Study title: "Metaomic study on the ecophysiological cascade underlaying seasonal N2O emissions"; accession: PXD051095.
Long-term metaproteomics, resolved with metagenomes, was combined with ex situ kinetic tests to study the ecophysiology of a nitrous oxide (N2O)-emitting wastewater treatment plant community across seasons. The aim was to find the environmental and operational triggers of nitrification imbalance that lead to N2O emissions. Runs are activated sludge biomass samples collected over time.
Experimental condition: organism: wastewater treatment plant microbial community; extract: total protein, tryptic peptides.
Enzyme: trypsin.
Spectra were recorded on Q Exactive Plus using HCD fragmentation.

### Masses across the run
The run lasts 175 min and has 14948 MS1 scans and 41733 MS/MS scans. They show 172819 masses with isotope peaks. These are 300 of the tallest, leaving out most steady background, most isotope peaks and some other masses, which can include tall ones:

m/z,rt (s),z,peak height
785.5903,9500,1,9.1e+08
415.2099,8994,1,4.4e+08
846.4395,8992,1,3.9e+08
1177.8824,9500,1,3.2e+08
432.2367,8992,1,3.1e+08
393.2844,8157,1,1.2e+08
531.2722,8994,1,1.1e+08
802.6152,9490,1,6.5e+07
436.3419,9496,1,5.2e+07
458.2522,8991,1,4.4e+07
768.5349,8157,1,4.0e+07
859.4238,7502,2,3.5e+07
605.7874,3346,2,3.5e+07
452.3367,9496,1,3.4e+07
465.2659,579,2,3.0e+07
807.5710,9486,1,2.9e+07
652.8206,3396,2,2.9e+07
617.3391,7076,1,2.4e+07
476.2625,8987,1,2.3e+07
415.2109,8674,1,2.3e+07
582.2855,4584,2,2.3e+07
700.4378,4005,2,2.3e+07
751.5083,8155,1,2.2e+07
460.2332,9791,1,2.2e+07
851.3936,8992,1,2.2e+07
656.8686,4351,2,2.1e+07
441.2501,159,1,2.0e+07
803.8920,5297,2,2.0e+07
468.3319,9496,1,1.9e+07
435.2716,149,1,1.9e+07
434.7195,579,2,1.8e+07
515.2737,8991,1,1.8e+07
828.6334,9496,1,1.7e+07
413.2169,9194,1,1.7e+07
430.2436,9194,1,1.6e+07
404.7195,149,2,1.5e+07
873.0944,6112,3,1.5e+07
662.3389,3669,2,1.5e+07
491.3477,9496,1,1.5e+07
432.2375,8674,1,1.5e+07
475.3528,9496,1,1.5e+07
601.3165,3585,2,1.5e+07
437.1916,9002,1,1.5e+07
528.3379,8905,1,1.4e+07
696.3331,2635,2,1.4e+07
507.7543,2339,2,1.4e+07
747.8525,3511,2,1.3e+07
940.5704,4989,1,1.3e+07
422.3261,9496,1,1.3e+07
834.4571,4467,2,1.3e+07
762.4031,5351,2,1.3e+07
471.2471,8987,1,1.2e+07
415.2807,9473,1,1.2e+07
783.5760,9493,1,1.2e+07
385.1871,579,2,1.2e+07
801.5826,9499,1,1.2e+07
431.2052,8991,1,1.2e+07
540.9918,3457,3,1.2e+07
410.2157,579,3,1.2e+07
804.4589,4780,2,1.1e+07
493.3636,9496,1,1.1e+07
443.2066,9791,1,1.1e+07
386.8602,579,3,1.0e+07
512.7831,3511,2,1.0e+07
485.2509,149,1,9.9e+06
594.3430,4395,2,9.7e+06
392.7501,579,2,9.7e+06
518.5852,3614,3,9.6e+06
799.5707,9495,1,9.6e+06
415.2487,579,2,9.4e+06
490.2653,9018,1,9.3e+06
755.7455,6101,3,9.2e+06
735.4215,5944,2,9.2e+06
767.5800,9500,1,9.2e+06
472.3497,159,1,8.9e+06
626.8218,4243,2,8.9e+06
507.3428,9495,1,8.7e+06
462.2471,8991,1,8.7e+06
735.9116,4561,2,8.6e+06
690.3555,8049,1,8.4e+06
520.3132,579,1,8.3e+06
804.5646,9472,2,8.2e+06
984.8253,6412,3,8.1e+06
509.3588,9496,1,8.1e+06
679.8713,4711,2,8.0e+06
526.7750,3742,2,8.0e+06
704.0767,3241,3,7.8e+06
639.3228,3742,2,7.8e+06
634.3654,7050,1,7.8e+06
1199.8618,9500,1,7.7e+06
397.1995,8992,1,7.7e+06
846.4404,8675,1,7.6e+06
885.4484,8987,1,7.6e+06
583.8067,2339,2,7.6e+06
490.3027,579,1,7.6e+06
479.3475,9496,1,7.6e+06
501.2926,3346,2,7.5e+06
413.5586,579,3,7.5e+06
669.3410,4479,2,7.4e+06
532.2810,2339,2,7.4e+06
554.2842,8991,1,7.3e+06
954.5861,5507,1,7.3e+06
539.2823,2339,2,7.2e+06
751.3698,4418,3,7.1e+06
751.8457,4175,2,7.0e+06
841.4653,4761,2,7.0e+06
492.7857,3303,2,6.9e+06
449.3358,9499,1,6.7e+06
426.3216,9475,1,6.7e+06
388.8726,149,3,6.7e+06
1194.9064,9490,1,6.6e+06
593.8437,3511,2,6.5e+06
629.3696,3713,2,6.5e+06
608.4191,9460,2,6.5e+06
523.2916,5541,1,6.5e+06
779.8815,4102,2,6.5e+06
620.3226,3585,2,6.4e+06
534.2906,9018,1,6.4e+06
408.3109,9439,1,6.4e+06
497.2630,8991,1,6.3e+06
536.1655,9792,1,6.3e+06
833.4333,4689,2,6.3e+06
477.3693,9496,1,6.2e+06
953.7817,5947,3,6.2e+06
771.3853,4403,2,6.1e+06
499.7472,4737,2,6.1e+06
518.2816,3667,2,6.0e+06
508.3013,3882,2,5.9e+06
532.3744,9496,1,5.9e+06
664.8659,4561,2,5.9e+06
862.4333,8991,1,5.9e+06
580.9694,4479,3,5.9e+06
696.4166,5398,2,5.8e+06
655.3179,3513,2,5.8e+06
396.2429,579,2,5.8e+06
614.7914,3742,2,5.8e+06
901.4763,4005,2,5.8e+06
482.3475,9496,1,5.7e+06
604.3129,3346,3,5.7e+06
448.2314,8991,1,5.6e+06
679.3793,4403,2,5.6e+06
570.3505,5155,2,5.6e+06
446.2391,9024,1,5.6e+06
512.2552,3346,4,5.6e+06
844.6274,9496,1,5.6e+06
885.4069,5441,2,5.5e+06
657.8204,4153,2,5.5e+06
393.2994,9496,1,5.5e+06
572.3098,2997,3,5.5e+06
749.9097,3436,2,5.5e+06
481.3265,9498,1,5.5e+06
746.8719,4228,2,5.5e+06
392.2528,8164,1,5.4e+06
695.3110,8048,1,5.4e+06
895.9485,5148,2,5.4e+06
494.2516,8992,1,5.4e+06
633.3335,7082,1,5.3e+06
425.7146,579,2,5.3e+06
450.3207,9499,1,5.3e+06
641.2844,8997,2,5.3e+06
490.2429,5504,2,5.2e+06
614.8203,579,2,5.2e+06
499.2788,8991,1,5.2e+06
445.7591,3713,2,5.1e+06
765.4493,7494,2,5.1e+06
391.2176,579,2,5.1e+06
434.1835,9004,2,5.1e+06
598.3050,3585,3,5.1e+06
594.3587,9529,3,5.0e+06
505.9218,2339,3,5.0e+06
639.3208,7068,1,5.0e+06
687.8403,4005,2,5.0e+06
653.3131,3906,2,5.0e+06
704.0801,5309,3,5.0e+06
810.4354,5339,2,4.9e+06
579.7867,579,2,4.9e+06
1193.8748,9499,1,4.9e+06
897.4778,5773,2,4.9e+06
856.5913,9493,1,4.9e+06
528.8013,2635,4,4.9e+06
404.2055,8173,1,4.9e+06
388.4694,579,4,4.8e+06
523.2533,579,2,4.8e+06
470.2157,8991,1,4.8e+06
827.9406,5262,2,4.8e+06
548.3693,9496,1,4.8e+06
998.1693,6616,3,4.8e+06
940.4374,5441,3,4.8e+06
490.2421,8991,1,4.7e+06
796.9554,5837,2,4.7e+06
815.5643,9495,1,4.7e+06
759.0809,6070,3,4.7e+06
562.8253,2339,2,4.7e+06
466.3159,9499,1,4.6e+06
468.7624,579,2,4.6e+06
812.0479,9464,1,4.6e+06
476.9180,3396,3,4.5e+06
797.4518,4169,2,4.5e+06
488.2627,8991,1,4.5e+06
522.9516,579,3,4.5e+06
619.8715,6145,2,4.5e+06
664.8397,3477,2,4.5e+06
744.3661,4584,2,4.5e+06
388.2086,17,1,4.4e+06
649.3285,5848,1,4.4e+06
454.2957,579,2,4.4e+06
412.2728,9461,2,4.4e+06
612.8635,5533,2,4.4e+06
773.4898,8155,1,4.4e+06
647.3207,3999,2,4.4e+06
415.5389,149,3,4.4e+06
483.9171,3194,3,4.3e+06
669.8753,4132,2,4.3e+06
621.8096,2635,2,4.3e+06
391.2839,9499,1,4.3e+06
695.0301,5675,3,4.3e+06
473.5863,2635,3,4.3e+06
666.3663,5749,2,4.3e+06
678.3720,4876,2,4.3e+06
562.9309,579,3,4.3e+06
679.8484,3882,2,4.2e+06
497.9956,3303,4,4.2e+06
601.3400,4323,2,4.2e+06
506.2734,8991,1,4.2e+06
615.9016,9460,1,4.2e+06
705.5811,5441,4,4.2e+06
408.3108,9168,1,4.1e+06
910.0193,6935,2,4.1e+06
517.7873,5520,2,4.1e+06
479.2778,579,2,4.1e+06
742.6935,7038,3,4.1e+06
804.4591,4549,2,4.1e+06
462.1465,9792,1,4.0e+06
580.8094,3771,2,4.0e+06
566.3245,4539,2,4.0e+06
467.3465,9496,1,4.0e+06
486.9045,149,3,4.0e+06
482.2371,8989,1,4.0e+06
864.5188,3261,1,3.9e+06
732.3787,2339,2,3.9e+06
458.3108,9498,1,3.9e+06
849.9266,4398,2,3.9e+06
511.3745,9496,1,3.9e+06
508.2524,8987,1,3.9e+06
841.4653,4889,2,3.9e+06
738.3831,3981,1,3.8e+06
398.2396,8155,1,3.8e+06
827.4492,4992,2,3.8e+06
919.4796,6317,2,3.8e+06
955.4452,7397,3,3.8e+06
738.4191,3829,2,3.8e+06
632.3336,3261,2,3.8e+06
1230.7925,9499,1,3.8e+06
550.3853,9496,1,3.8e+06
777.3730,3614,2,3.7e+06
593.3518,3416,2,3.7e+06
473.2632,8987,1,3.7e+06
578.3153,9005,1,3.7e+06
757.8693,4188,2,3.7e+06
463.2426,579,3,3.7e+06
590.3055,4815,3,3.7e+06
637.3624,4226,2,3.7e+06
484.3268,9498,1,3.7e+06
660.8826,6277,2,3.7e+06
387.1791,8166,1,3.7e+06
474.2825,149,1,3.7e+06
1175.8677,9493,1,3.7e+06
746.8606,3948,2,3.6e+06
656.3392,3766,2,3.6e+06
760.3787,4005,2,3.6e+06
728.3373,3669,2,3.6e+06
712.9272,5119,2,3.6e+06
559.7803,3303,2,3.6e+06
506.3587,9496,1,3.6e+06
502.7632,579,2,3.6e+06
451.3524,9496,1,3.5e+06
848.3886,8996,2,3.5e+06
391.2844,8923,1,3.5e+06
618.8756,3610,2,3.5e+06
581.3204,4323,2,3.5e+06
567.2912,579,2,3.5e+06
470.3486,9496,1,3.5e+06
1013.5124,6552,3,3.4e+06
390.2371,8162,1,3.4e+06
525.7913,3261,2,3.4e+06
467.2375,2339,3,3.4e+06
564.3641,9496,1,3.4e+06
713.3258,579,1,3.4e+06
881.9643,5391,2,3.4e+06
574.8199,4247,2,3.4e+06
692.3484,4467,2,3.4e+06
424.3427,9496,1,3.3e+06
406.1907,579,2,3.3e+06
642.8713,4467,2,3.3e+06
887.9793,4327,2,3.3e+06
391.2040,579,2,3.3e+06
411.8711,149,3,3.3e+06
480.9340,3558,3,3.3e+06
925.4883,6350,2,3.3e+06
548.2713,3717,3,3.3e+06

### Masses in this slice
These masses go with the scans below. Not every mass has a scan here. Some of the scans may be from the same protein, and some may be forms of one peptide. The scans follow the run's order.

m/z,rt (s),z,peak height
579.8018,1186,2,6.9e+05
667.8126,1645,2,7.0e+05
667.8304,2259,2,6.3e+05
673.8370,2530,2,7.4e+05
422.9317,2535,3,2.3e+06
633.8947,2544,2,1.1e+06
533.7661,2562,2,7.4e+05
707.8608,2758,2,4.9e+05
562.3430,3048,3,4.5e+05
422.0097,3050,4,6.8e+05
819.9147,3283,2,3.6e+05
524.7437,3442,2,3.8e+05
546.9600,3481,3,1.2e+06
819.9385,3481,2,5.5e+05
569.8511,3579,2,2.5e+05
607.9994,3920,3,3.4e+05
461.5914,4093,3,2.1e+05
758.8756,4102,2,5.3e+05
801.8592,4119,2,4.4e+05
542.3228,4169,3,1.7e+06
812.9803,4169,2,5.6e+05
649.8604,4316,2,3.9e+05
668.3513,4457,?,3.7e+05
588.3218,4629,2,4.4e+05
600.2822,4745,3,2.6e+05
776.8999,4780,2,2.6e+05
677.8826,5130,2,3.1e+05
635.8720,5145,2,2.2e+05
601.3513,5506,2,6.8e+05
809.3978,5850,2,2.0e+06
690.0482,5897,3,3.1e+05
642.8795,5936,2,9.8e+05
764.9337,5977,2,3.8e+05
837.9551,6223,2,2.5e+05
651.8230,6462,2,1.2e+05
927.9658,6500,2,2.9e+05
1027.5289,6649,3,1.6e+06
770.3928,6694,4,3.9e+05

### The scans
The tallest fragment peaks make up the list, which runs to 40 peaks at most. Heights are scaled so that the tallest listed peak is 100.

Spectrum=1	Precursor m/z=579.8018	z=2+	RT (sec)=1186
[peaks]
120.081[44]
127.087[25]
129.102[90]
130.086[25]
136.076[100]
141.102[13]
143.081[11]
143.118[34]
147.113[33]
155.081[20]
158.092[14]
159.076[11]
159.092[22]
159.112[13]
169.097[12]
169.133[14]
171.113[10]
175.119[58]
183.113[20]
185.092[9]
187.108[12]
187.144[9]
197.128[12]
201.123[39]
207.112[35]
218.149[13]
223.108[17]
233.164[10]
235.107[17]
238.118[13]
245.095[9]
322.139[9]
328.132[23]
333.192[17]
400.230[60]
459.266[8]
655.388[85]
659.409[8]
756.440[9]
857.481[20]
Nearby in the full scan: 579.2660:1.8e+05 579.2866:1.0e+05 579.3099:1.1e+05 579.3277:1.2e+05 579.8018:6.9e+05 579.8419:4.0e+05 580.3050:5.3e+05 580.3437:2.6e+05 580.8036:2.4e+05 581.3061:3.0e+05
Suggested sequence: GPM(ox)TTPVGGGIR
Confidence: 99%
Fragment ions: y7 (655.39), y1 (175.12), a2 (127.09), y9 (857.48), b2 (155.08), y1-NH3 (158.09), b3-CH4SO (238.12), y8 (756.44), y5 (459.27)

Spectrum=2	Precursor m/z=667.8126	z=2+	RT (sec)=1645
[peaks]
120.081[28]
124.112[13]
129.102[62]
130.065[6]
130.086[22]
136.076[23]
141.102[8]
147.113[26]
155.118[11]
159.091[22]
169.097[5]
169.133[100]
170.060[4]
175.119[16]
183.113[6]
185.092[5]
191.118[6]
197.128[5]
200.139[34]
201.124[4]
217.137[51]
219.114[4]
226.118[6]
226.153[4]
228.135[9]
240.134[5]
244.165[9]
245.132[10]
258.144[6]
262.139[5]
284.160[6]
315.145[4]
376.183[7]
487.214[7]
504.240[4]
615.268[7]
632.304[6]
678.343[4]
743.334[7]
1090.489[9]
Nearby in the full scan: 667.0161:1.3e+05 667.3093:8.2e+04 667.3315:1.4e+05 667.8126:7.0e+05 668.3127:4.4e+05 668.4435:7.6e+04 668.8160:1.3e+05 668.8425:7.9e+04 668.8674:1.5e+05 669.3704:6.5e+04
Suggested sequence: IMGSWQQQNDK
Confidence: 99%
Fragment ions: y1-H2O (129.10), a2 (217.14), y1 (147.11), y1-NH3 (130.09), imm. W (159.09), b2 (245.13), y9 (1090.49), y3 (376.18), y5-NH3 (615.27), y4-NH3 (487.21), y6-NH3 (743.33), y5 (632.30), y2 (262.14), y4 (504.24)

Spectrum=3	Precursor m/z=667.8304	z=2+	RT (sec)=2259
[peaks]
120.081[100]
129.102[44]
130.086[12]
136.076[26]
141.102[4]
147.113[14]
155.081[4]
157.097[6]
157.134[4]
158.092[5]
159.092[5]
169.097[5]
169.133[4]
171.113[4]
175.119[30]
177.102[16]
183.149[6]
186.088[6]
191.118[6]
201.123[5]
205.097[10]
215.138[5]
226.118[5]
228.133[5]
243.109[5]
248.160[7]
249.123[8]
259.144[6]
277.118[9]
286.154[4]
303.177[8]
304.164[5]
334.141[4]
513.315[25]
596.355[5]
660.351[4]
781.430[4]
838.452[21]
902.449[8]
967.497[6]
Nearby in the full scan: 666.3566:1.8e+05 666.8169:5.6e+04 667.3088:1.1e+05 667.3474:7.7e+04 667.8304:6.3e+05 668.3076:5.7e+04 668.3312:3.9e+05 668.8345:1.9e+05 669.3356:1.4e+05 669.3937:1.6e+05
Suggested sequence: VGFEGGQM(ox)PLQR
Confidence: 98%
Fragment ions: imm. F (120.08), a2 (129.10), y1 (175.12), y4 (513.32), y8-CH4SO (838.45), internal GF-CO (177.10), internal GF (205.10), internal FE (277.12), y2 (303.18), y8 (902.45), internal FE-CO (249.12), b2 (157.10), y9-CH4SO (967.50), internal GQ (186.09), internal GGQ (243.11), y5-CH4SO (596.36), b3 (304.16), y1-NH3 (158.09), y7-CH4SO (781.43), y5 (660.35), b3-H2O (286.15), internal GFE (334.14)

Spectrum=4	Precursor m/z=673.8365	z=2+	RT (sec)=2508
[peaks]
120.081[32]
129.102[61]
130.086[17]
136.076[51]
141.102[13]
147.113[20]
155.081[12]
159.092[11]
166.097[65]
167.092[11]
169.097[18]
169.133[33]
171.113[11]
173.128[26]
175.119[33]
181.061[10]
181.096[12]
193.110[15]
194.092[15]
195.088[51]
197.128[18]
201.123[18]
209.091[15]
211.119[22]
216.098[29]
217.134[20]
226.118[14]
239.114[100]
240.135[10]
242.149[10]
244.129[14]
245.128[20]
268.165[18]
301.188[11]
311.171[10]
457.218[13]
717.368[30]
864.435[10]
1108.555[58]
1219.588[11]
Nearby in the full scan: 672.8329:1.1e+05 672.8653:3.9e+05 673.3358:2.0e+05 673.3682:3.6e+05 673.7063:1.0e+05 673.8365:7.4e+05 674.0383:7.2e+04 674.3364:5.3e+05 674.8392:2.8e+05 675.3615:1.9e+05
Suggested sequence: HTPFFPGYRPQ
Confidence: 75%
Fragment ions: b2 (239.11), y9 (1108.56), imm. Y (136.08), imm. F (120.08), y6 (717.37), a2 (211.12), y2-H2O (226.12), y2 (244.13), y7 (864.44)

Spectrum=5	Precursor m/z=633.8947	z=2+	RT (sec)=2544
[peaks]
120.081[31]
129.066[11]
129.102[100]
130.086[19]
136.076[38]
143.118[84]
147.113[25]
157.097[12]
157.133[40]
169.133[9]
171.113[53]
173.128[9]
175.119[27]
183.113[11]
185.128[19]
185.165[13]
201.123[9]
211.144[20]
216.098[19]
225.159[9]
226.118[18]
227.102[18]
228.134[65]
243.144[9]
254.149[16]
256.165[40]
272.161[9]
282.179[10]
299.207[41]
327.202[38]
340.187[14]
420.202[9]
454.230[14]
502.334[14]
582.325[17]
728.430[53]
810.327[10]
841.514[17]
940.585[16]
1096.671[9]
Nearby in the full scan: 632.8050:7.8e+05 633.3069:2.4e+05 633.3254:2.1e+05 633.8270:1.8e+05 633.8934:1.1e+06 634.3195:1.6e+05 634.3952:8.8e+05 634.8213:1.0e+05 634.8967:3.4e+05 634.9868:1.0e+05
Suggested sequence: AVGVVIPELNKK
Confidence: 99%
Fragment ions: y1-H2O (129.10), a2 (143.12), b3 (228.13), b2 (171.11), y6 (728.43), a4 (299.21), internal VGV (256.17), b4 (327.20), y1 (147.11), y1-NH3 (130.09), internal PELNK (582.33), y7 (841.51), y8 (940.59), internal IPE (340.19), internal PELN (454.23), y4 (502.33), y10 (1096.67)

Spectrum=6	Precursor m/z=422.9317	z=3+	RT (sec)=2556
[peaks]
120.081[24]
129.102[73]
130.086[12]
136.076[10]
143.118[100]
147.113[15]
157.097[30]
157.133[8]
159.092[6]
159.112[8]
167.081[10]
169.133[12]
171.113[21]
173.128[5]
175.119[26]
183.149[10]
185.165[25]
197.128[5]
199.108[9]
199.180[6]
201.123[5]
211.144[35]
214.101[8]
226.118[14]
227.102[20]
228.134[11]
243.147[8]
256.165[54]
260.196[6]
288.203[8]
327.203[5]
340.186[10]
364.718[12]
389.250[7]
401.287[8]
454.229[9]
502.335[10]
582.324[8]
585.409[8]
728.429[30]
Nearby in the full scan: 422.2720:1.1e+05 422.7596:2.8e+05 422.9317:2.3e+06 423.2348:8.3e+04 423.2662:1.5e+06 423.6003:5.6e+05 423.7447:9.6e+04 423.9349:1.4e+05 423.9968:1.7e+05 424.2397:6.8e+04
The same neutral mass as scan 5, in a different charge state and at about the same time. The peaks in common include that scan's b2, b3, b4, y1, y4 and y6.
Suggested sequence: AVGVVIPELNKK
Confidence: 99%
Fragment ions: a2 (143.12), y1-H2O (129.10), internal VGV (256.17), y6 (728.43), b2 (171.11), y1 (147.11), y6^2 (364.72), y1-NH3 (130.09), b3 (228.13), y4 (502.34), internal IPE (340.19), internal PELN (454.23), internal PELNK (582.32), y3 (389.25), b4 (327.20)

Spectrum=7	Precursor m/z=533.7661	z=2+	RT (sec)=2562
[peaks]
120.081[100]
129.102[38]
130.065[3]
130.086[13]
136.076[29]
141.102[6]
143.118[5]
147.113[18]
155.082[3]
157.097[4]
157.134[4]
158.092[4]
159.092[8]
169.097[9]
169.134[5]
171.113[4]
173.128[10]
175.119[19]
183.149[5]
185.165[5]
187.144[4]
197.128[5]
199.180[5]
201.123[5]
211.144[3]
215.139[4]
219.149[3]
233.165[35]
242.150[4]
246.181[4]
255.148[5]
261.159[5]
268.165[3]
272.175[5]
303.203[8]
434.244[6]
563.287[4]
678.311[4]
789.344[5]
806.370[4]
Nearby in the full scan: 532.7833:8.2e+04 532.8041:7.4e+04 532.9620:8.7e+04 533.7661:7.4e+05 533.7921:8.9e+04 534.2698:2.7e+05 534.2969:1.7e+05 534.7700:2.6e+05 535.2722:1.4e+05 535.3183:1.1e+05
Suggested sequence: FLQDEMGVK
Confidence: 99%
Fragment ions: imm. F (120.08), y1-H2O (129.10), a2 (233.17), y1 (147.11), y1-NH3 (130.09), y3 (303.20), y4 (434.24), y7-NH3 (789.34), b2 (261.16), y5 (563.29), y6 (678.31), internal LQ (242.15), y2 (246.18), internal GV (157.10), y7 (806.37)

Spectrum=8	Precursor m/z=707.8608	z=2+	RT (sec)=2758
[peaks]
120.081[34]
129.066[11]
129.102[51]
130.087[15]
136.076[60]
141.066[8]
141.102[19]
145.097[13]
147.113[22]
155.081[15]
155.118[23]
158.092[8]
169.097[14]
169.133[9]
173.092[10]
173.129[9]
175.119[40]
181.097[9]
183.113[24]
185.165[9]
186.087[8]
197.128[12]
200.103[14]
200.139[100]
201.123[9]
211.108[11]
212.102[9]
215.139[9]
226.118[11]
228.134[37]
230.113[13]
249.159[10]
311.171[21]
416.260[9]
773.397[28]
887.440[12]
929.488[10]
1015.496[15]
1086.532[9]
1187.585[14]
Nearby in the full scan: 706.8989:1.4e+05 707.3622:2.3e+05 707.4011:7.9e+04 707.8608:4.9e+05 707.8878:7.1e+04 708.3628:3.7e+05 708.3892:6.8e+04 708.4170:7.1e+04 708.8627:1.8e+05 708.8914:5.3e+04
Suggested sequence: NITAGANPMEIQR
Confidence: 99%
Fragment ions: a2 (200.14), y1 (175.12), b2 (228.13), y6 (773.40), b3-H2O (311.17), y9 (1015.50), y11 (1187.59), internal AGA (200.10), internal TAG (230.11), y7 (887.44), b2-NH3 (211.11), y3 (416.26), y10 (1086.53), internal TAG-H2O (212.10), y1-NH3 (158.09)

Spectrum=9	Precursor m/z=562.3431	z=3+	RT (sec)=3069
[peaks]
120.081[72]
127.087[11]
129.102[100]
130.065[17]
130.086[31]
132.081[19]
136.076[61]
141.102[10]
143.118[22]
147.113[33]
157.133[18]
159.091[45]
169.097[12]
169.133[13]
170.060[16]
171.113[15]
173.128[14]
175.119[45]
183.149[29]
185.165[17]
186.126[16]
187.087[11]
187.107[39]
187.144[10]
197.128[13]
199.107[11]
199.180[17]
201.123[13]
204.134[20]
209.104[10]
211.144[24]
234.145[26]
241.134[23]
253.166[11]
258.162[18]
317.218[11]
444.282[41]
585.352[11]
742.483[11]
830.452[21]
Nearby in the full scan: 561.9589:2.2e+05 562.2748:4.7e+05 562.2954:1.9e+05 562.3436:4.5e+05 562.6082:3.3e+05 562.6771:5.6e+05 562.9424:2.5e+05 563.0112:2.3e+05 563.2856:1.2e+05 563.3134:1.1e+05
Suggested sequence: IRFPATSGIGIKPISK
Confidence: 90%
Fragment ions: y1-H2O (129.10), imm. F (120.08), y4 (444.28), y1 (147.11), y1-NH3 (130.09), y2 (234.15), b8 (830.45), y7 (742.48), b2-NH3^2 (127.09), b5 (585.35), b2-NH3 (253.17)

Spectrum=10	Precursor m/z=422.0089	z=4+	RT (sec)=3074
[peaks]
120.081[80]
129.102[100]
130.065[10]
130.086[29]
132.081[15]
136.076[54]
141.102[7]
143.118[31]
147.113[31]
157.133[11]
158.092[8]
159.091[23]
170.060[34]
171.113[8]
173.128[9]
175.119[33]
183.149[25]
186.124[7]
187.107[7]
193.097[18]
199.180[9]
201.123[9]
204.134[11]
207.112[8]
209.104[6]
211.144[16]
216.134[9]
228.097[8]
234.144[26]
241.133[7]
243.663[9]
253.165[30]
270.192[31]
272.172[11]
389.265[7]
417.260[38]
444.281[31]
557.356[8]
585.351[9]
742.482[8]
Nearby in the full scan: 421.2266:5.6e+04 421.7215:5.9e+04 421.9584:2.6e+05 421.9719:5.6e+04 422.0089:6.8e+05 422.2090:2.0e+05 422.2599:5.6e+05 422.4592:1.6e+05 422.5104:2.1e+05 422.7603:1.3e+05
Same neutral mass as scan 9, at another charge and at about the same time. The peaks in common include scan 9's b5, y1, y2, y4 and y7.
Suggested sequence: IRFPATSGIGIKPISK
Confidence: 90%
Fragment ions: y1-H2O (129.10), imm. F (120.08), b3 (417.26), y1 (147.11), y4 (444.28), b2 (270.19), b2-NH3 (253.17), y1-NH3 (130.09), y2 (234.14), y2-H2O (216.13), b5 (585.35), a5 (557.36), y7 (742.48), a3 (389.27)

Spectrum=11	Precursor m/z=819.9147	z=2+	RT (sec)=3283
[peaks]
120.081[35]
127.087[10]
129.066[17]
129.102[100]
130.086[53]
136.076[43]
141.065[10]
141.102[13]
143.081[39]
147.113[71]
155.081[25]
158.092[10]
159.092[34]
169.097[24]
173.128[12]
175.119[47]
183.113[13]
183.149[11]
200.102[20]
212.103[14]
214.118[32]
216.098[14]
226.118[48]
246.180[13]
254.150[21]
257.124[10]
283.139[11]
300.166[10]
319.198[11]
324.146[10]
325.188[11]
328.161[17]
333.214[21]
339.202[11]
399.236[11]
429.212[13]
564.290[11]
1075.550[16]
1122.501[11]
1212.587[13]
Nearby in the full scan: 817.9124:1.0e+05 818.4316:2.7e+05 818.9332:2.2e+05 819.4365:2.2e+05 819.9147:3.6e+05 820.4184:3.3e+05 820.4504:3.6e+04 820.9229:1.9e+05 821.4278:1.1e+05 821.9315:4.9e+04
Suggested sequence: AGAAGVHWEDQLASVK
Confidence: 98%
Fragment ions: y1-H2O (129.10), y1 (147.11), y1-NH3 (130.09), imm. W (159.09), y3 (333.21), b3 (200.10), b5 (328.16), b2 (129.07), y9 (1075.55), y10 (1212.59), y2 (246.18), b7 (564.29), b11 (1122.50), internal GAAG (257.12), a5 (300.17)

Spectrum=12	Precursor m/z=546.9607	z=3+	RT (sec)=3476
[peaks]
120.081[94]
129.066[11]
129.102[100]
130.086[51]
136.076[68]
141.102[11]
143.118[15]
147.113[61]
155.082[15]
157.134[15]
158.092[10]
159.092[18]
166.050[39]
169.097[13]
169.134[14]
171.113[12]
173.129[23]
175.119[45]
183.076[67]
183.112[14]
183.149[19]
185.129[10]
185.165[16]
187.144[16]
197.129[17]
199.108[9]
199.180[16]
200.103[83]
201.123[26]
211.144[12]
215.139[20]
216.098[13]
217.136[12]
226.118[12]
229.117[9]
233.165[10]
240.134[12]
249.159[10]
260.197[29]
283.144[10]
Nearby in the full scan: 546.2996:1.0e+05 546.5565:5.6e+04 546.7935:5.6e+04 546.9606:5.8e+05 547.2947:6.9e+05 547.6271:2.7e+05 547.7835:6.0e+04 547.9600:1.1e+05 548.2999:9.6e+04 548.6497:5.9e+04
Suggested sequence: AQLSGAADHAAAMALLK
Confidence: 90%
Fragment ions: y1-H2O (129.10), b2 (200.10), b2-NH3 (183.08), y1 (147.11), y1-NH3 (130.09), y2 (260.20), y3^2 (187.14), internal SGA (216.10)

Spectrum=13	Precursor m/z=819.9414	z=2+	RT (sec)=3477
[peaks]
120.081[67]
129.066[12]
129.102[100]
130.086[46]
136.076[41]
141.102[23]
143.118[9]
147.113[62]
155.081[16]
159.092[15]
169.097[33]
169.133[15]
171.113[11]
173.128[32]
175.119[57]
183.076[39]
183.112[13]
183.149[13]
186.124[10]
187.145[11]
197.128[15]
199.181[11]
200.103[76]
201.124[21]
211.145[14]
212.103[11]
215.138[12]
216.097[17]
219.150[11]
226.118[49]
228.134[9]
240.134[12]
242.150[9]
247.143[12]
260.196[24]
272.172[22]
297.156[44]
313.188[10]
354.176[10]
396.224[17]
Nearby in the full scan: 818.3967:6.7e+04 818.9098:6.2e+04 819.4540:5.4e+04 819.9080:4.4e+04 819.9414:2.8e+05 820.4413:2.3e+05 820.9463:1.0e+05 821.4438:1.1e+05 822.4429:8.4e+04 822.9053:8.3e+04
Same neutral mass as scan 12, at another charge and at about the same time. The peaks in common include that scan's b2, y1 and y2.
Suggested sequence: AQLSGAADHAAAMALLK
Confidence: 90%
Fragment ions: y1-H2O (129.10), b2 (200.10), y1 (147.11), y1-NH3 (130.09), b2-NH3 (183.08), y2 (260.20), internal SGA (216.10), b3 (313.19)

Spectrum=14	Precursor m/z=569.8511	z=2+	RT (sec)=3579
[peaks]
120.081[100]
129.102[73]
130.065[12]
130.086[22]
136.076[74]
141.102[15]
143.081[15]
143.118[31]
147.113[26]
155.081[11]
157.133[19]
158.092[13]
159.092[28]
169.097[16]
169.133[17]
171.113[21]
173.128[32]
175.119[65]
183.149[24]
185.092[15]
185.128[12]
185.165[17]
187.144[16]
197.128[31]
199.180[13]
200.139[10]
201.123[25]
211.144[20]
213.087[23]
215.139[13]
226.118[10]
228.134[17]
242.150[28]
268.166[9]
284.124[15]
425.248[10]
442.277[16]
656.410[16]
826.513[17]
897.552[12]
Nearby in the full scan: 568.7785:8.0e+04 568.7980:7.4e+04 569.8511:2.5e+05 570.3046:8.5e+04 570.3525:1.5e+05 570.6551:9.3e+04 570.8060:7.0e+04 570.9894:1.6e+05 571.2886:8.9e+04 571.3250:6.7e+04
Suggested sequence: AAVAGLTLPVAR
Confidence: 99%
Fragment ions: y1 (175.12), b3 (242.15), y8 (826.51), internal VAG (228.13), y4 (442.28), y6 (656.41), b2 (143.08), y1-NH3 (158.09), y9 (897.55), y4-NH3 (425.25), internal PVA (268.17)

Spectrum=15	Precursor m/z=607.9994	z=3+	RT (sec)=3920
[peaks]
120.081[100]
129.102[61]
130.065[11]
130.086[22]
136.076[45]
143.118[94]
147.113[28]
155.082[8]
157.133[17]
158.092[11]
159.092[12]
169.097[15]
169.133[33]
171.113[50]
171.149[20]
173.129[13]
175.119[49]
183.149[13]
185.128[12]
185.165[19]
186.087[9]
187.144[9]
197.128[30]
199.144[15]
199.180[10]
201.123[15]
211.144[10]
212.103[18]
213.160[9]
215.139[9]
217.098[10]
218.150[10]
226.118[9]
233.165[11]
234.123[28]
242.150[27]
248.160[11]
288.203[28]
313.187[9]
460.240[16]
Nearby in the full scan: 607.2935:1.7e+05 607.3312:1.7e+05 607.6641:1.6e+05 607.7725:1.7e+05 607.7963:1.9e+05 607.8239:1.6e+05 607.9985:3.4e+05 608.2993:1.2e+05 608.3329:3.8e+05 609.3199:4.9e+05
Suggested sequence: AVAAVNADKAQALAMFTK at M+2
Confidence: 65%
Fragment ions: imm. F (120.08), a2 (143.12), y1-H2O (129.10), b2 (171.11), y1 (147.11), b3 (242.15), y1-NH3 (130.09), y2 (248.16), b4 (313.19)

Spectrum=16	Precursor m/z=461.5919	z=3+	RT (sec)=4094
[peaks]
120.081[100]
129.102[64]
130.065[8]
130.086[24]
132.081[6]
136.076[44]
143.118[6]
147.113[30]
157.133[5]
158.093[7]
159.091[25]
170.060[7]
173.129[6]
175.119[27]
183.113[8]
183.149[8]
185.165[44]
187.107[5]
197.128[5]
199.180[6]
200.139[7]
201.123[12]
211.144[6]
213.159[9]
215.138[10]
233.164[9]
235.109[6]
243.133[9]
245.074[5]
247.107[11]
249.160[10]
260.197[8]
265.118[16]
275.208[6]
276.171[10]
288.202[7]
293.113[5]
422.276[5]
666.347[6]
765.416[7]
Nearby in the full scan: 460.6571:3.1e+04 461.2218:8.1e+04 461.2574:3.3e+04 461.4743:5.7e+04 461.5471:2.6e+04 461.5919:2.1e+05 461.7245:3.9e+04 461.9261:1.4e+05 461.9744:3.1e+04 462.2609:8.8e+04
Suggested sequence: VIEYLVDEFKK
Confidence: 90%
Fragment ions: imm. F (120.08), y1-H2O (129.10), imm. Y (136.08), a2 (185.17), y1 (147.11), y1-NH3 (130.09), internal EY-CO (265.12), internal IE-CO (215.14), internal FK (276.17), b2 (213.16), internal IE (243.13), y6 (765.42), y5 (666.35), y2 (275.21), internal EY (293.11), y3 (422.28)

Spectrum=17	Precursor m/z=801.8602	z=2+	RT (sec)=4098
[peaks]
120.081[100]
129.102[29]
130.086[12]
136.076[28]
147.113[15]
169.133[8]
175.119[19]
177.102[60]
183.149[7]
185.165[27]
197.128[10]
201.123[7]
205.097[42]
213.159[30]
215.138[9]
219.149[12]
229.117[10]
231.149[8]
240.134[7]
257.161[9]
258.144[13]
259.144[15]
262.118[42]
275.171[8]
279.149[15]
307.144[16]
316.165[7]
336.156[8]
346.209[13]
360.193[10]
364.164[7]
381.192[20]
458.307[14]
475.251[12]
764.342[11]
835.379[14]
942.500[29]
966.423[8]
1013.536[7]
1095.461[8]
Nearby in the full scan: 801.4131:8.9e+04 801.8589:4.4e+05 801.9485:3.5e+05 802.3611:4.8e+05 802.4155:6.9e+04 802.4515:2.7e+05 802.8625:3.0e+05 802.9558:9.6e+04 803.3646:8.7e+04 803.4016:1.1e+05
Suggested sequence: GFGFVEMASSDEAQK
Confidence: 99%
Fragment ions: imm. F (120.08), a2 (177.10), b2 (205.10), b3 (262.12), y1-H2O (129.10), y1 (147.11), y8 (835.38), y3 (346.21), y2-NH3 (258.14), y1-NH3 (130.09), y4 (475.25), y7 (764.34), internal VE (229.12), y2-H2O (257.16), y10 (1095.46), y9 (966.42), y2 (275.17), internal VE-CO (201.12)

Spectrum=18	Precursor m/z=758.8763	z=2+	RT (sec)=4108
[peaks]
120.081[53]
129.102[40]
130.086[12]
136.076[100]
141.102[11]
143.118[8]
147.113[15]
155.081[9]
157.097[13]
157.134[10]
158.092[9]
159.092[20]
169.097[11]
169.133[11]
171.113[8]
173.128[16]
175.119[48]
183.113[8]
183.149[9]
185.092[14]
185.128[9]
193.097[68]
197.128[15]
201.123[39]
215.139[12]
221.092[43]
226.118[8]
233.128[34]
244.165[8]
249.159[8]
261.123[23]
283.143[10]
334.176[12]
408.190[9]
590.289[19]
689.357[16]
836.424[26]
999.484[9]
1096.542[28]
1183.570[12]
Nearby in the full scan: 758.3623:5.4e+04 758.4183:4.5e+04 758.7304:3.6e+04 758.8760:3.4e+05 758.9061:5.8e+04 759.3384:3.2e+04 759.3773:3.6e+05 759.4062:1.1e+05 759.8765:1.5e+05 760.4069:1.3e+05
Suggested sequence: GYISPYFVTNAER
Confidence: 99%
Fragment ions: imm. Y (136.08), a2 (193.10), imm. F (120.08), y1 (175.12), b2 (221.09), internal IS (201.12), internal PY-CO (233.13), y9 (1096.54), y7 (836.42), internal PY (261.12), y5 (590.29), y6 (689.36), internal IS-CO (173.13), internal SP (185.09), internal SP-CO (157.10), b3 (334.18), y10 (1183.57), y1-NH3 (158.09), internal PYF (408.19), y8 (999.48), internal IS-H2O (183.11)

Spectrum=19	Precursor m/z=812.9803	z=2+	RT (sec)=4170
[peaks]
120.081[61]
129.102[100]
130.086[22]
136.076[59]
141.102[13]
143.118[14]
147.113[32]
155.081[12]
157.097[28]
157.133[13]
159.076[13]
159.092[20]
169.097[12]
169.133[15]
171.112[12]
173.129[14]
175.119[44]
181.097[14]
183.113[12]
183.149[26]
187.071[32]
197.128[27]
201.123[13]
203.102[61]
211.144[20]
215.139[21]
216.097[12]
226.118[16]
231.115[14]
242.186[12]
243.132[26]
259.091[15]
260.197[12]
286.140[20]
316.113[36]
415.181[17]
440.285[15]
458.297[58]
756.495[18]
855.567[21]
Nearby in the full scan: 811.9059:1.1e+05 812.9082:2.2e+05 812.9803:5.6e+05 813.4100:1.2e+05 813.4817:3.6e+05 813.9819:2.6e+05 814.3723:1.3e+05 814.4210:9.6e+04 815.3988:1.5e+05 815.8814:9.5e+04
Suggested sequence: VGEEIEIVGLKPTLK
Confidence: 99%
Fragment ions: a2 (129.10), y4 (458.30), internal GEE (316.11), y1 (147.11), b2 (157.10), y1-NH3 (130.09), y8 (855.57), b3 (286.14), y7 (756.50), b4 (415.18), y4-H2O (440.29), y2 (260.20), y2-H2O (242.19)

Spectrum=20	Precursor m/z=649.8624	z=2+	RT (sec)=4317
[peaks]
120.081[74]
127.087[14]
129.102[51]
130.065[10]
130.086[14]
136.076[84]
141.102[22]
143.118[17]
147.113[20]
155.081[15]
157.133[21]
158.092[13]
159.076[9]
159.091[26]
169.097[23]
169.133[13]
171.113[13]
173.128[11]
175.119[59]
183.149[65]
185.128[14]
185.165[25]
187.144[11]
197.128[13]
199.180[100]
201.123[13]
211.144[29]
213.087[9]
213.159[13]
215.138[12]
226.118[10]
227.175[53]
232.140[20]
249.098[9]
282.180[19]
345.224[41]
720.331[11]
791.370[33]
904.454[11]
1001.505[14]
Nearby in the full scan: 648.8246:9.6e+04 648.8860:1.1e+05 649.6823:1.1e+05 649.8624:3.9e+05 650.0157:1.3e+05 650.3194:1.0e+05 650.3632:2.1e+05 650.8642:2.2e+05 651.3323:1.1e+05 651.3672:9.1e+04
Suggested sequence: LIAPIAMEDGLR
Confidence: 99%
Fragment ions: a2 (199.18), y1 (175.12), b2 (227.18), y3 (345.22), y7 (791.37), internal IAP (282.18), y9 (1001.51), y1-NH3 (158.09), y6 (720.33), y8 (904.45)

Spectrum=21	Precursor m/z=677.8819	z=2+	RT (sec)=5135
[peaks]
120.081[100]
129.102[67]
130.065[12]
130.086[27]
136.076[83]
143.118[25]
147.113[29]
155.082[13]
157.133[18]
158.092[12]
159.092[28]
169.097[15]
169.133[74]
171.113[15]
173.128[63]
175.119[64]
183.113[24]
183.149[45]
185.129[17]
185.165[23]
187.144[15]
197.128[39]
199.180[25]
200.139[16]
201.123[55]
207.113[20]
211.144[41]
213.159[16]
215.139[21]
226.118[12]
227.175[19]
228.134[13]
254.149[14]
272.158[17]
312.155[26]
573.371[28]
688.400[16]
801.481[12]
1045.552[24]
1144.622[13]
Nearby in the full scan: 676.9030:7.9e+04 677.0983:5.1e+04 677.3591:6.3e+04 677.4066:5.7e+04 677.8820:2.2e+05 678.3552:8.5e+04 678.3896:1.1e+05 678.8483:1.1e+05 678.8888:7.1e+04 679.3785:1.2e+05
Suggested sequence: LPVDEIDLATLR
Confidence: 99%
Fragment ions: y1 (175.12), a2 (183.15), b2 (211.14), y5 (573.37), internal PVD (312.16), y9 (1045.55), y6 (688.40), y10 (1144.62), y7 (801.48), y1-NH3 (158.09)

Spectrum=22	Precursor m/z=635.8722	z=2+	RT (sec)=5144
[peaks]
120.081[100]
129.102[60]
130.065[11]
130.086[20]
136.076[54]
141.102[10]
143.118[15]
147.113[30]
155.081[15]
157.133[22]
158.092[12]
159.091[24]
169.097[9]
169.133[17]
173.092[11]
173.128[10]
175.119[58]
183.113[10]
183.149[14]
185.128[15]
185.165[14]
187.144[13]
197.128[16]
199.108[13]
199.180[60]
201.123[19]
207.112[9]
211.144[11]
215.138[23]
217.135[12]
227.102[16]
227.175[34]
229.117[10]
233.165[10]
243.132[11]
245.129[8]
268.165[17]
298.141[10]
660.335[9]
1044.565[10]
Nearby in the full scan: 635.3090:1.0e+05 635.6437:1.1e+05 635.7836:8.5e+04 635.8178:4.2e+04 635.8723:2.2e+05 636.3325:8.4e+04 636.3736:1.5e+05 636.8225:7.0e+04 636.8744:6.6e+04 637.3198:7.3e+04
Suggested sequence: LLATLVNELER
Confidence: 40%
Runners-up: KAQLARLWER [5%]
Fragment ions under the best match: a2 (199.18), y1 (175.12), b2 (227.18), y1-NH3 (158.09), y9 (1044.57), y5 (660.34)

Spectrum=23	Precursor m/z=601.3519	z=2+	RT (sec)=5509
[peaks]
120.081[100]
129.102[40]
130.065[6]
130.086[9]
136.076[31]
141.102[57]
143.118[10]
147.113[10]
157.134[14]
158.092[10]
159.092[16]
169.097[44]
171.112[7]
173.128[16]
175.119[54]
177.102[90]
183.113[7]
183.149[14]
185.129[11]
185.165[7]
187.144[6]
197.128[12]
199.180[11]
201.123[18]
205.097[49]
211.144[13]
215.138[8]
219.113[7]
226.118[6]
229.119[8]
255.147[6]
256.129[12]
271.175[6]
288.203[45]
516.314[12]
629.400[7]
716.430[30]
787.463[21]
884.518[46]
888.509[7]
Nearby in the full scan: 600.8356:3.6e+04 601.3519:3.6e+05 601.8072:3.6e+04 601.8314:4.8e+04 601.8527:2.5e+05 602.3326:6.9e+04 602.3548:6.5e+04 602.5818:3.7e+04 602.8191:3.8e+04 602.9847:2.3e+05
Suggested sequence: GFLPASLVELR
Confidence: 99%
Fragment ions: imm. F (120.08), a2 (177.10), internal PA-CO (141.10), y1 (175.12), b2 (205.10), y8 (884.52), y2 (288.20), internal PA (169.10), y6 (716.43), y7 (787.46), internal SL (201.12), internal SL-CO (173.13), internal LP-CO (183.15), internal LP (211.14), y4 (516.31), internal PAS (256.13), y1-NH3 (158.09), internal VE (229.12), y5 (629.40), internal SL-H2O (183.11), y2-NH3 (271.18)

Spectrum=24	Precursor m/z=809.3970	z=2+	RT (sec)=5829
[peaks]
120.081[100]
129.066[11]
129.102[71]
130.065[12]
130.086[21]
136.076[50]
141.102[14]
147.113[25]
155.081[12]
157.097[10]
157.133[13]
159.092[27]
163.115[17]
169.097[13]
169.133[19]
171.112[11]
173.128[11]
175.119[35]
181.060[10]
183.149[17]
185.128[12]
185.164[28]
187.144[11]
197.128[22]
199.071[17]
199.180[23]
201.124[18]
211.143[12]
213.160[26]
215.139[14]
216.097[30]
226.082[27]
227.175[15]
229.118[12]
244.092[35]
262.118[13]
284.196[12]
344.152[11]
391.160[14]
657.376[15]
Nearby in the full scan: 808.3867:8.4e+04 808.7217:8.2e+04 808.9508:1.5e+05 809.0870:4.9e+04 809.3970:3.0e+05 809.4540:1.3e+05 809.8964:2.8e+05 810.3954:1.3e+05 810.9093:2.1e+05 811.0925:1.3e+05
Suggested sequence: NEFGGVEIDGGPWLK
Confidence: 90%
Fragment ions: imm. F (120.08), y1-H2O (129.10), b2 (244.09), a2 (216.10), b2-H2O (226.08), imm. W (159.09), y1 (147.11), y1-NH3 (130.09), y6 (657.38), b3 (391.16), internal FGG (262.12)

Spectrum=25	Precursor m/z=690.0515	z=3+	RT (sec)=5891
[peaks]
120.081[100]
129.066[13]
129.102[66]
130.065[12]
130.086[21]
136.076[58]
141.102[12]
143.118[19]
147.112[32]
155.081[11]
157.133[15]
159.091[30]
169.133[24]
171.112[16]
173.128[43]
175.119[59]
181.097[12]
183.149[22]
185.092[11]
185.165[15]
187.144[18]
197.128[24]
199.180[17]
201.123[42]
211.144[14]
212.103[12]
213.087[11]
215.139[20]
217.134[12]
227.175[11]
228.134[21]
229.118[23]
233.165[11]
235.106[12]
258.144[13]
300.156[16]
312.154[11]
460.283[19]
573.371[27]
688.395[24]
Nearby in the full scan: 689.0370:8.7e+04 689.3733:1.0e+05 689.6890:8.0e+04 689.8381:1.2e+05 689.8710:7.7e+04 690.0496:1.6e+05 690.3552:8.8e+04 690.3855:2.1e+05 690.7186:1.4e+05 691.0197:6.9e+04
Against scan 21, this peptide measures about 713.38 Da heavier. The peaks in common include that scan's y1, y5 and y6.
Suggested sequence: LSDIERLPVDEIDLATLR
Confidence: 90%
Fragment ions: y1 (175.12), a2 (173.13), b2 (201.12), y5 (573.37), y6 (688.40), y4 (460.28), internal DLA (300.16), internal PVD (312.15)

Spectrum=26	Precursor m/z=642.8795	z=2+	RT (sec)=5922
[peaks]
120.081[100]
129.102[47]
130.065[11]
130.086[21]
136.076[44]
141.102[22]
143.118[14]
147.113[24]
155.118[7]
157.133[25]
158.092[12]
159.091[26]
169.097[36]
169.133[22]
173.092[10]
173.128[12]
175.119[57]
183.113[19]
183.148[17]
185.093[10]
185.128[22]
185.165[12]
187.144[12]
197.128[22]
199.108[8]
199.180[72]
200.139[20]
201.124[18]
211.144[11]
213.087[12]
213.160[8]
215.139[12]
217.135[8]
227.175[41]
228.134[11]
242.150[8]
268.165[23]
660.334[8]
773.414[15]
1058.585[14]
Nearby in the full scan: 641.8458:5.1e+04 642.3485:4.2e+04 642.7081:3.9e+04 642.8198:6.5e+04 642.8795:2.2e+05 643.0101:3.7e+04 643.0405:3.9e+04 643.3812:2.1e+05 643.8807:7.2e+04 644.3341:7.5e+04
Suggested sequence: LLATLLNELER
Confidence: 85%
Fragment ions: a2 (199.18), y1 (175.12), b2 (227.18), y6 (773.41), y9 (1058.59), y1-NH3 (158.09), y5 (660.33)

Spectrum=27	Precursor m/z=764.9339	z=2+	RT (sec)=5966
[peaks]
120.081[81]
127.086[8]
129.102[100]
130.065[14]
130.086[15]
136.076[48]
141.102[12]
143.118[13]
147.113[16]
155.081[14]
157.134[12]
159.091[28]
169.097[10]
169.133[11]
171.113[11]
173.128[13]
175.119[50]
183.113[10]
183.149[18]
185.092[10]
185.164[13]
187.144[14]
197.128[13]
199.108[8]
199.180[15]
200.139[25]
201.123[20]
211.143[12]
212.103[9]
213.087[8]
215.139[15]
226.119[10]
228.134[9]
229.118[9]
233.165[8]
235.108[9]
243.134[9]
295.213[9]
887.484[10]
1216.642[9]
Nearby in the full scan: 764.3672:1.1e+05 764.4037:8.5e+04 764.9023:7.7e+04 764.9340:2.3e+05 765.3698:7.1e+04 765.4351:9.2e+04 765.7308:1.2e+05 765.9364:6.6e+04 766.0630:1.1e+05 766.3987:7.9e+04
Suggested sequence: AKLESLVEELIER
Confidence: 90%
Fragment ions: y1 (175.12), b2 (200.14), b2-NH3 (183.11), y7 (887.48), y10 (1216.64), b3-H2O (295.21)

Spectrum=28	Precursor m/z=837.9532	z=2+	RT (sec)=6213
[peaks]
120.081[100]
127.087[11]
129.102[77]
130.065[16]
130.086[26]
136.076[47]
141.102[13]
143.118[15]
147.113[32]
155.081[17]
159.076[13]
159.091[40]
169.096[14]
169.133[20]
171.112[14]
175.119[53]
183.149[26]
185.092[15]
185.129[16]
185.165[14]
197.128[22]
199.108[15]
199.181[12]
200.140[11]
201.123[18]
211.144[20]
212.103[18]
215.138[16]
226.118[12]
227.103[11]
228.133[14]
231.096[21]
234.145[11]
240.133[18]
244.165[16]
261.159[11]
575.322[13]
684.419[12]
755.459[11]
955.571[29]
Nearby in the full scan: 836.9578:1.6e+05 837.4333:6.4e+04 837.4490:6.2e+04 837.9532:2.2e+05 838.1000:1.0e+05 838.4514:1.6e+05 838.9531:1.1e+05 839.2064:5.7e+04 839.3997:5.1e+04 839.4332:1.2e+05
Suggested sequence: SASFNNVSIAPWLLR
Confidence: 70%
Fragment ions: imm. F (120.08), y1 (175.12), imm. W (159.09), y8 (955.57), b2 (159.08), y5 (684.42), y6 (755.46)

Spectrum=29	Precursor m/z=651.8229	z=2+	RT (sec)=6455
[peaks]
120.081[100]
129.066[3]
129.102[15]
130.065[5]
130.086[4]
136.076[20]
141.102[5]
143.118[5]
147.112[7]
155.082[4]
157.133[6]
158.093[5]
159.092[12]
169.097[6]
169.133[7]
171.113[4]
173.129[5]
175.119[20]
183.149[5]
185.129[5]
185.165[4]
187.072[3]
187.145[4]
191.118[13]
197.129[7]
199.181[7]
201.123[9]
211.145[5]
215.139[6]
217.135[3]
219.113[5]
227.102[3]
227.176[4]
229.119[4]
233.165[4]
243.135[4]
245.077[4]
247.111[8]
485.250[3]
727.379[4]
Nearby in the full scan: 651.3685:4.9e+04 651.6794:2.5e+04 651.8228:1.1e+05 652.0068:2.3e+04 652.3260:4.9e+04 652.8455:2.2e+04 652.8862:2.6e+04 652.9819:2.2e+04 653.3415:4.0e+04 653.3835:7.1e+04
Suggested sequence: FADELLEYFR
Confidence: 30%
Fragment ions: imm. F (120.08), imm. Y (136.08), y1 (175.12), a2 (191.12), internal LL-CO (199.18), internal EL-CO (215.14), b2 (219.11), y1-NH3 (158.09), internal DE (245.08), internal EL (243.14), internal LL (227.18), y5 (727.38), internal AD (187.07), y3 (485.25)

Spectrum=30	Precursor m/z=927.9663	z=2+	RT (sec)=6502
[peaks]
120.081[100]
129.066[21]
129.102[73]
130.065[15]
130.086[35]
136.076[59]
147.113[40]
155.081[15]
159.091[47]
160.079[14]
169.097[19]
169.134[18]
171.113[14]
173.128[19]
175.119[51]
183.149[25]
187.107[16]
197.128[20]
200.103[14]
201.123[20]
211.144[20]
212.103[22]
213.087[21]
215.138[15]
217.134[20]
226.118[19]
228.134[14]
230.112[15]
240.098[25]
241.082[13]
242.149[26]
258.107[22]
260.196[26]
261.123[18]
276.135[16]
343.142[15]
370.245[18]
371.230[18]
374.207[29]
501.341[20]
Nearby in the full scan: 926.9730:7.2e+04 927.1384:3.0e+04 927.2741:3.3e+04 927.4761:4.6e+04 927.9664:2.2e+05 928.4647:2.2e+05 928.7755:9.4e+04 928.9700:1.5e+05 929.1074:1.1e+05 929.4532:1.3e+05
Suggested sequence: MTQEQFQQFWLQLK
Confidence: 60%
Fragment ions: imm. F (120.08), y1-H2O (129.10), imm. W (159.09), y1 (147.11), y1-NH3 (130.09), y2 (260.20), y4 (501.34), y3-NH3 (371.23), y3-H2O (370.25), b3-H2O (343.14)

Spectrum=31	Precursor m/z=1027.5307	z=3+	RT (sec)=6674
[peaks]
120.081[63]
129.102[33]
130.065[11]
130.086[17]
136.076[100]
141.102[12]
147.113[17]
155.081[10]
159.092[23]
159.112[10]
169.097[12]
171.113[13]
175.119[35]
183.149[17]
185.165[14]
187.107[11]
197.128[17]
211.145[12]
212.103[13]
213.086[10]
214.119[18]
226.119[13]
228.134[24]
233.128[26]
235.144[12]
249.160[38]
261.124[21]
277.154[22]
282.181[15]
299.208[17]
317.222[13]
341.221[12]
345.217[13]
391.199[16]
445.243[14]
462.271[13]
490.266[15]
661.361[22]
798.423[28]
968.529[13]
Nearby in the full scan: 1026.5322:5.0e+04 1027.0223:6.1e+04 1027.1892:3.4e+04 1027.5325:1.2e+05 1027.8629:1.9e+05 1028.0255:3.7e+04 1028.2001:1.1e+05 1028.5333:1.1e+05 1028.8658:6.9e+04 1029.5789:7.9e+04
Suggested sequence: IYVGGLPYSTTEQQLSDLFAVHGAVTSAR
Confidence: 60%
Fragment ions: imm. Y (136.08), imm. F (120.08), a2 (249.16), y1 (175.12), y8 (798.42), internal PY-CO (233.13), internal GGL (228.13), b2 (277.15), y7 (661.36), internal PY (261.12), internal VGG (214.12), internal LP-CO (183.15), y8-NH3^2 (391.20), b5 (490.27), a5 (462.27), internal GL (171.11), y10 (968.53), internal LP (211.15)

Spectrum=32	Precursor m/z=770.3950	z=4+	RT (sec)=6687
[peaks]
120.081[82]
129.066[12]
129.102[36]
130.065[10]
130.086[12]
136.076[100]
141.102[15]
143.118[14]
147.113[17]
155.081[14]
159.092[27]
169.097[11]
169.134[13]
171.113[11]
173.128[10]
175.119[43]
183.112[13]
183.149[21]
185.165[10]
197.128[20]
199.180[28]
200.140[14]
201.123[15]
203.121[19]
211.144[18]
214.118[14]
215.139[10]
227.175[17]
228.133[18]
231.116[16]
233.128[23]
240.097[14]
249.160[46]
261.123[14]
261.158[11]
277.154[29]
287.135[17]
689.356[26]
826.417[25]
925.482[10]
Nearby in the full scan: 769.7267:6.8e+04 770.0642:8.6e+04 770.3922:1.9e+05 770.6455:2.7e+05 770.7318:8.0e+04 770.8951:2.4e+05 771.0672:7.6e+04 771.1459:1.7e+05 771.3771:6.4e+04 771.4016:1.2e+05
Suggested sequence: IYVGGLPYSATEQQLSDLFAVHGAVESAR
Confidence: 60%
Fragment ions: imm. Y (136.08), imm. F (120.08), a2 (249.16), y1 (175.12), b2 (277.15), y7 (689.36), y8 (826.42), internal PY-CO (233.13), internal LP-CO (183.15), internal LP (211.14), internal GGL (228.13), internal LS (201.12), internal GL-CO (143.12), internal PY (261.12), internal VGG (214.12), internal LS-H2O (183.11), internal GA (129.07), internal LF (261.16), internal GL (171.11), internal LS-CO (173.13), y9 (925.48)

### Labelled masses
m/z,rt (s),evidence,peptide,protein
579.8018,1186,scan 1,GPM(ox)TTPVGGGIR,icd
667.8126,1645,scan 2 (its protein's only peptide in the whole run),IMGSWQQQNDK,Porin domain-containing protein (A0A6A7RSW2) (rests on one peptide)
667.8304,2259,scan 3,VGFEGGQM(ox)PLQR,rplO
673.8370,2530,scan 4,HTPFFPGYRPQ (uncertain),"Elongation factor Tu (A0A1H9HR21), if the peptide is right"
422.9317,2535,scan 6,AVGVVIPELNKK,Glyceraldehyde-3-phosphate dehydrogenase (A0A285C095)
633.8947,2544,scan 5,AVGVVIPELNKK,Glyceraldehyde-3-phosphate dehydrogenase (A0A285C095)
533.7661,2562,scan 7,FLQDEMGVK,a variant or close relative of icd
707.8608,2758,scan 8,NITAGANPMEIQR,groL
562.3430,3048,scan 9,IRFPATSGIGIKPISK,icd
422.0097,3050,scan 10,IRFPATSGIGIKPISK,icd
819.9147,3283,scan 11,AGAAGVHWEDQLASVK,aceA
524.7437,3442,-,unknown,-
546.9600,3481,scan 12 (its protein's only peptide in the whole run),AQLSGAADHAAAMALLK,mscS (rests on one peptide)
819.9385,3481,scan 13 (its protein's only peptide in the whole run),AQLSGAADHAAAMALLK,mscS (rests on one peptide)
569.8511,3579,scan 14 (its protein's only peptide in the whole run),AAVAGLTLPVAR,a variant or close relative of fabG3 (rests on one peptide)
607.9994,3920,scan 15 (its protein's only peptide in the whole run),AVAAVNADKAQALAMFTK at M+2 (uncertain),"Chemotaxis protein (A0A6A7RS91), if the peptide is right (rests on one peptide)"
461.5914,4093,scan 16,VIEYLVDEFKK,dnaK
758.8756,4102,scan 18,GYISPYFVTNAER,groL
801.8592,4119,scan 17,GFGFVEMASSDEAQK,Putative RNA-binding protein RbpA (D8PIC8)
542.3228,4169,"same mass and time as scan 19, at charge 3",VGEEIEIVGLKPTLK,Elongation factor Tu (A0A1H9HR21)
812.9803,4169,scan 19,VGEEIEIVGLKPTLK,Elongation factor Tu (A0A1H9HR21)
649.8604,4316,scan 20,LIAPIAMEDGLR,Elongation factor Tu (A0A1H9HR21)
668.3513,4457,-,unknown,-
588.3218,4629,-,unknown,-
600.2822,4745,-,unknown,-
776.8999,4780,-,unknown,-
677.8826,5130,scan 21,LPVDEIDLATLR,rplO
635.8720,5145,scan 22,LLATLVNELER (only a guess),"a variant or close relative of Acetyl-CoA acetyltransferase (R4Z7D7), if the peptide is right"
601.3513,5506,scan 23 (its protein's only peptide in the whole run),GFLPASLVELR,rpsA (rests on one peptide)
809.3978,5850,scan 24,NEFGGVEIDGGPWLK,icd
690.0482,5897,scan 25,LSDIERLPVDEIDLATLR,rplO
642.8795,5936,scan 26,LLATLLNELER,Acetyl-CoA acetyltransferase (R4Z7D7)
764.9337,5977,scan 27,AKLESLVEELIER,dnaK
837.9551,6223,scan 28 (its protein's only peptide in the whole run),SASFNNVSIAPWLLR (uncertain),"Putative NADH-quinone oxidoreductase subunit D 1 (R4Z1A0), if the peptide is right (rests on one peptide)"
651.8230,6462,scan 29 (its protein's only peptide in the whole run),FADELLEYFR (only a guess),"atpA, if the peptide is right (rests on one peptide)"
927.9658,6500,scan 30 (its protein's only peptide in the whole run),MTQEQFQQFWLQLK (uncertain),"General stress protein CsbD (A0ABN7M7I1), if the peptide is right (rests on one peptide)"
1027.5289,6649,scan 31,IYVGGLPYSTTEQQLSDLFAVHGAVTSAR (uncertain),"a variant or close relative of Putative RNA-binding protein RbpA (D8PIC8), if the peptide is right"
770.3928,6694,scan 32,IYVGGLPYSATEQQLSDLFAVHGAVESAR (uncertain),"Putative RNA-binding protein RbpA (D8PIC8), if the peptide is right"

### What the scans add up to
- Scans 1, 7, 9, 10 and 24: 4 peptides of Isocitrate dehydrogenase [NADP] (icd, A0A080LXJ8, Candidatus Accumulibacter) or of its close relatives.
- Scans 3, 21 and 25: 3 peptides of Large ribosomal subunit protein uL15 (rplO, A0A6A7RY91, Candidatus Accumulibacter). These scans cover residues 48-59 and 79-96 of its 144 residues.
- Scans 8 and 18: 2 peptides of Chaperonin GroEL (groL, A0ABM8R6N0, Nitrospira defluvii). These scans cover residues 105-117 and 197-209 of its 546 residues.
- Scans 16 and 27: 2 peptides of Chaperone protein DnaK (dnaK, A0A1H9DBS2, Nitrosomonas ureae). These scans cover residues 236-246 and 303-315 of its 644 residues.
- Scans 19 and 20: 2 peptides of Elongation factor Tu (C8R28_10961, A0A1H9HR21, Nitrosomonas ureae). These scans cover residues 242-256 and 366-377 of its 397 residues. Scan 4 may belong here too.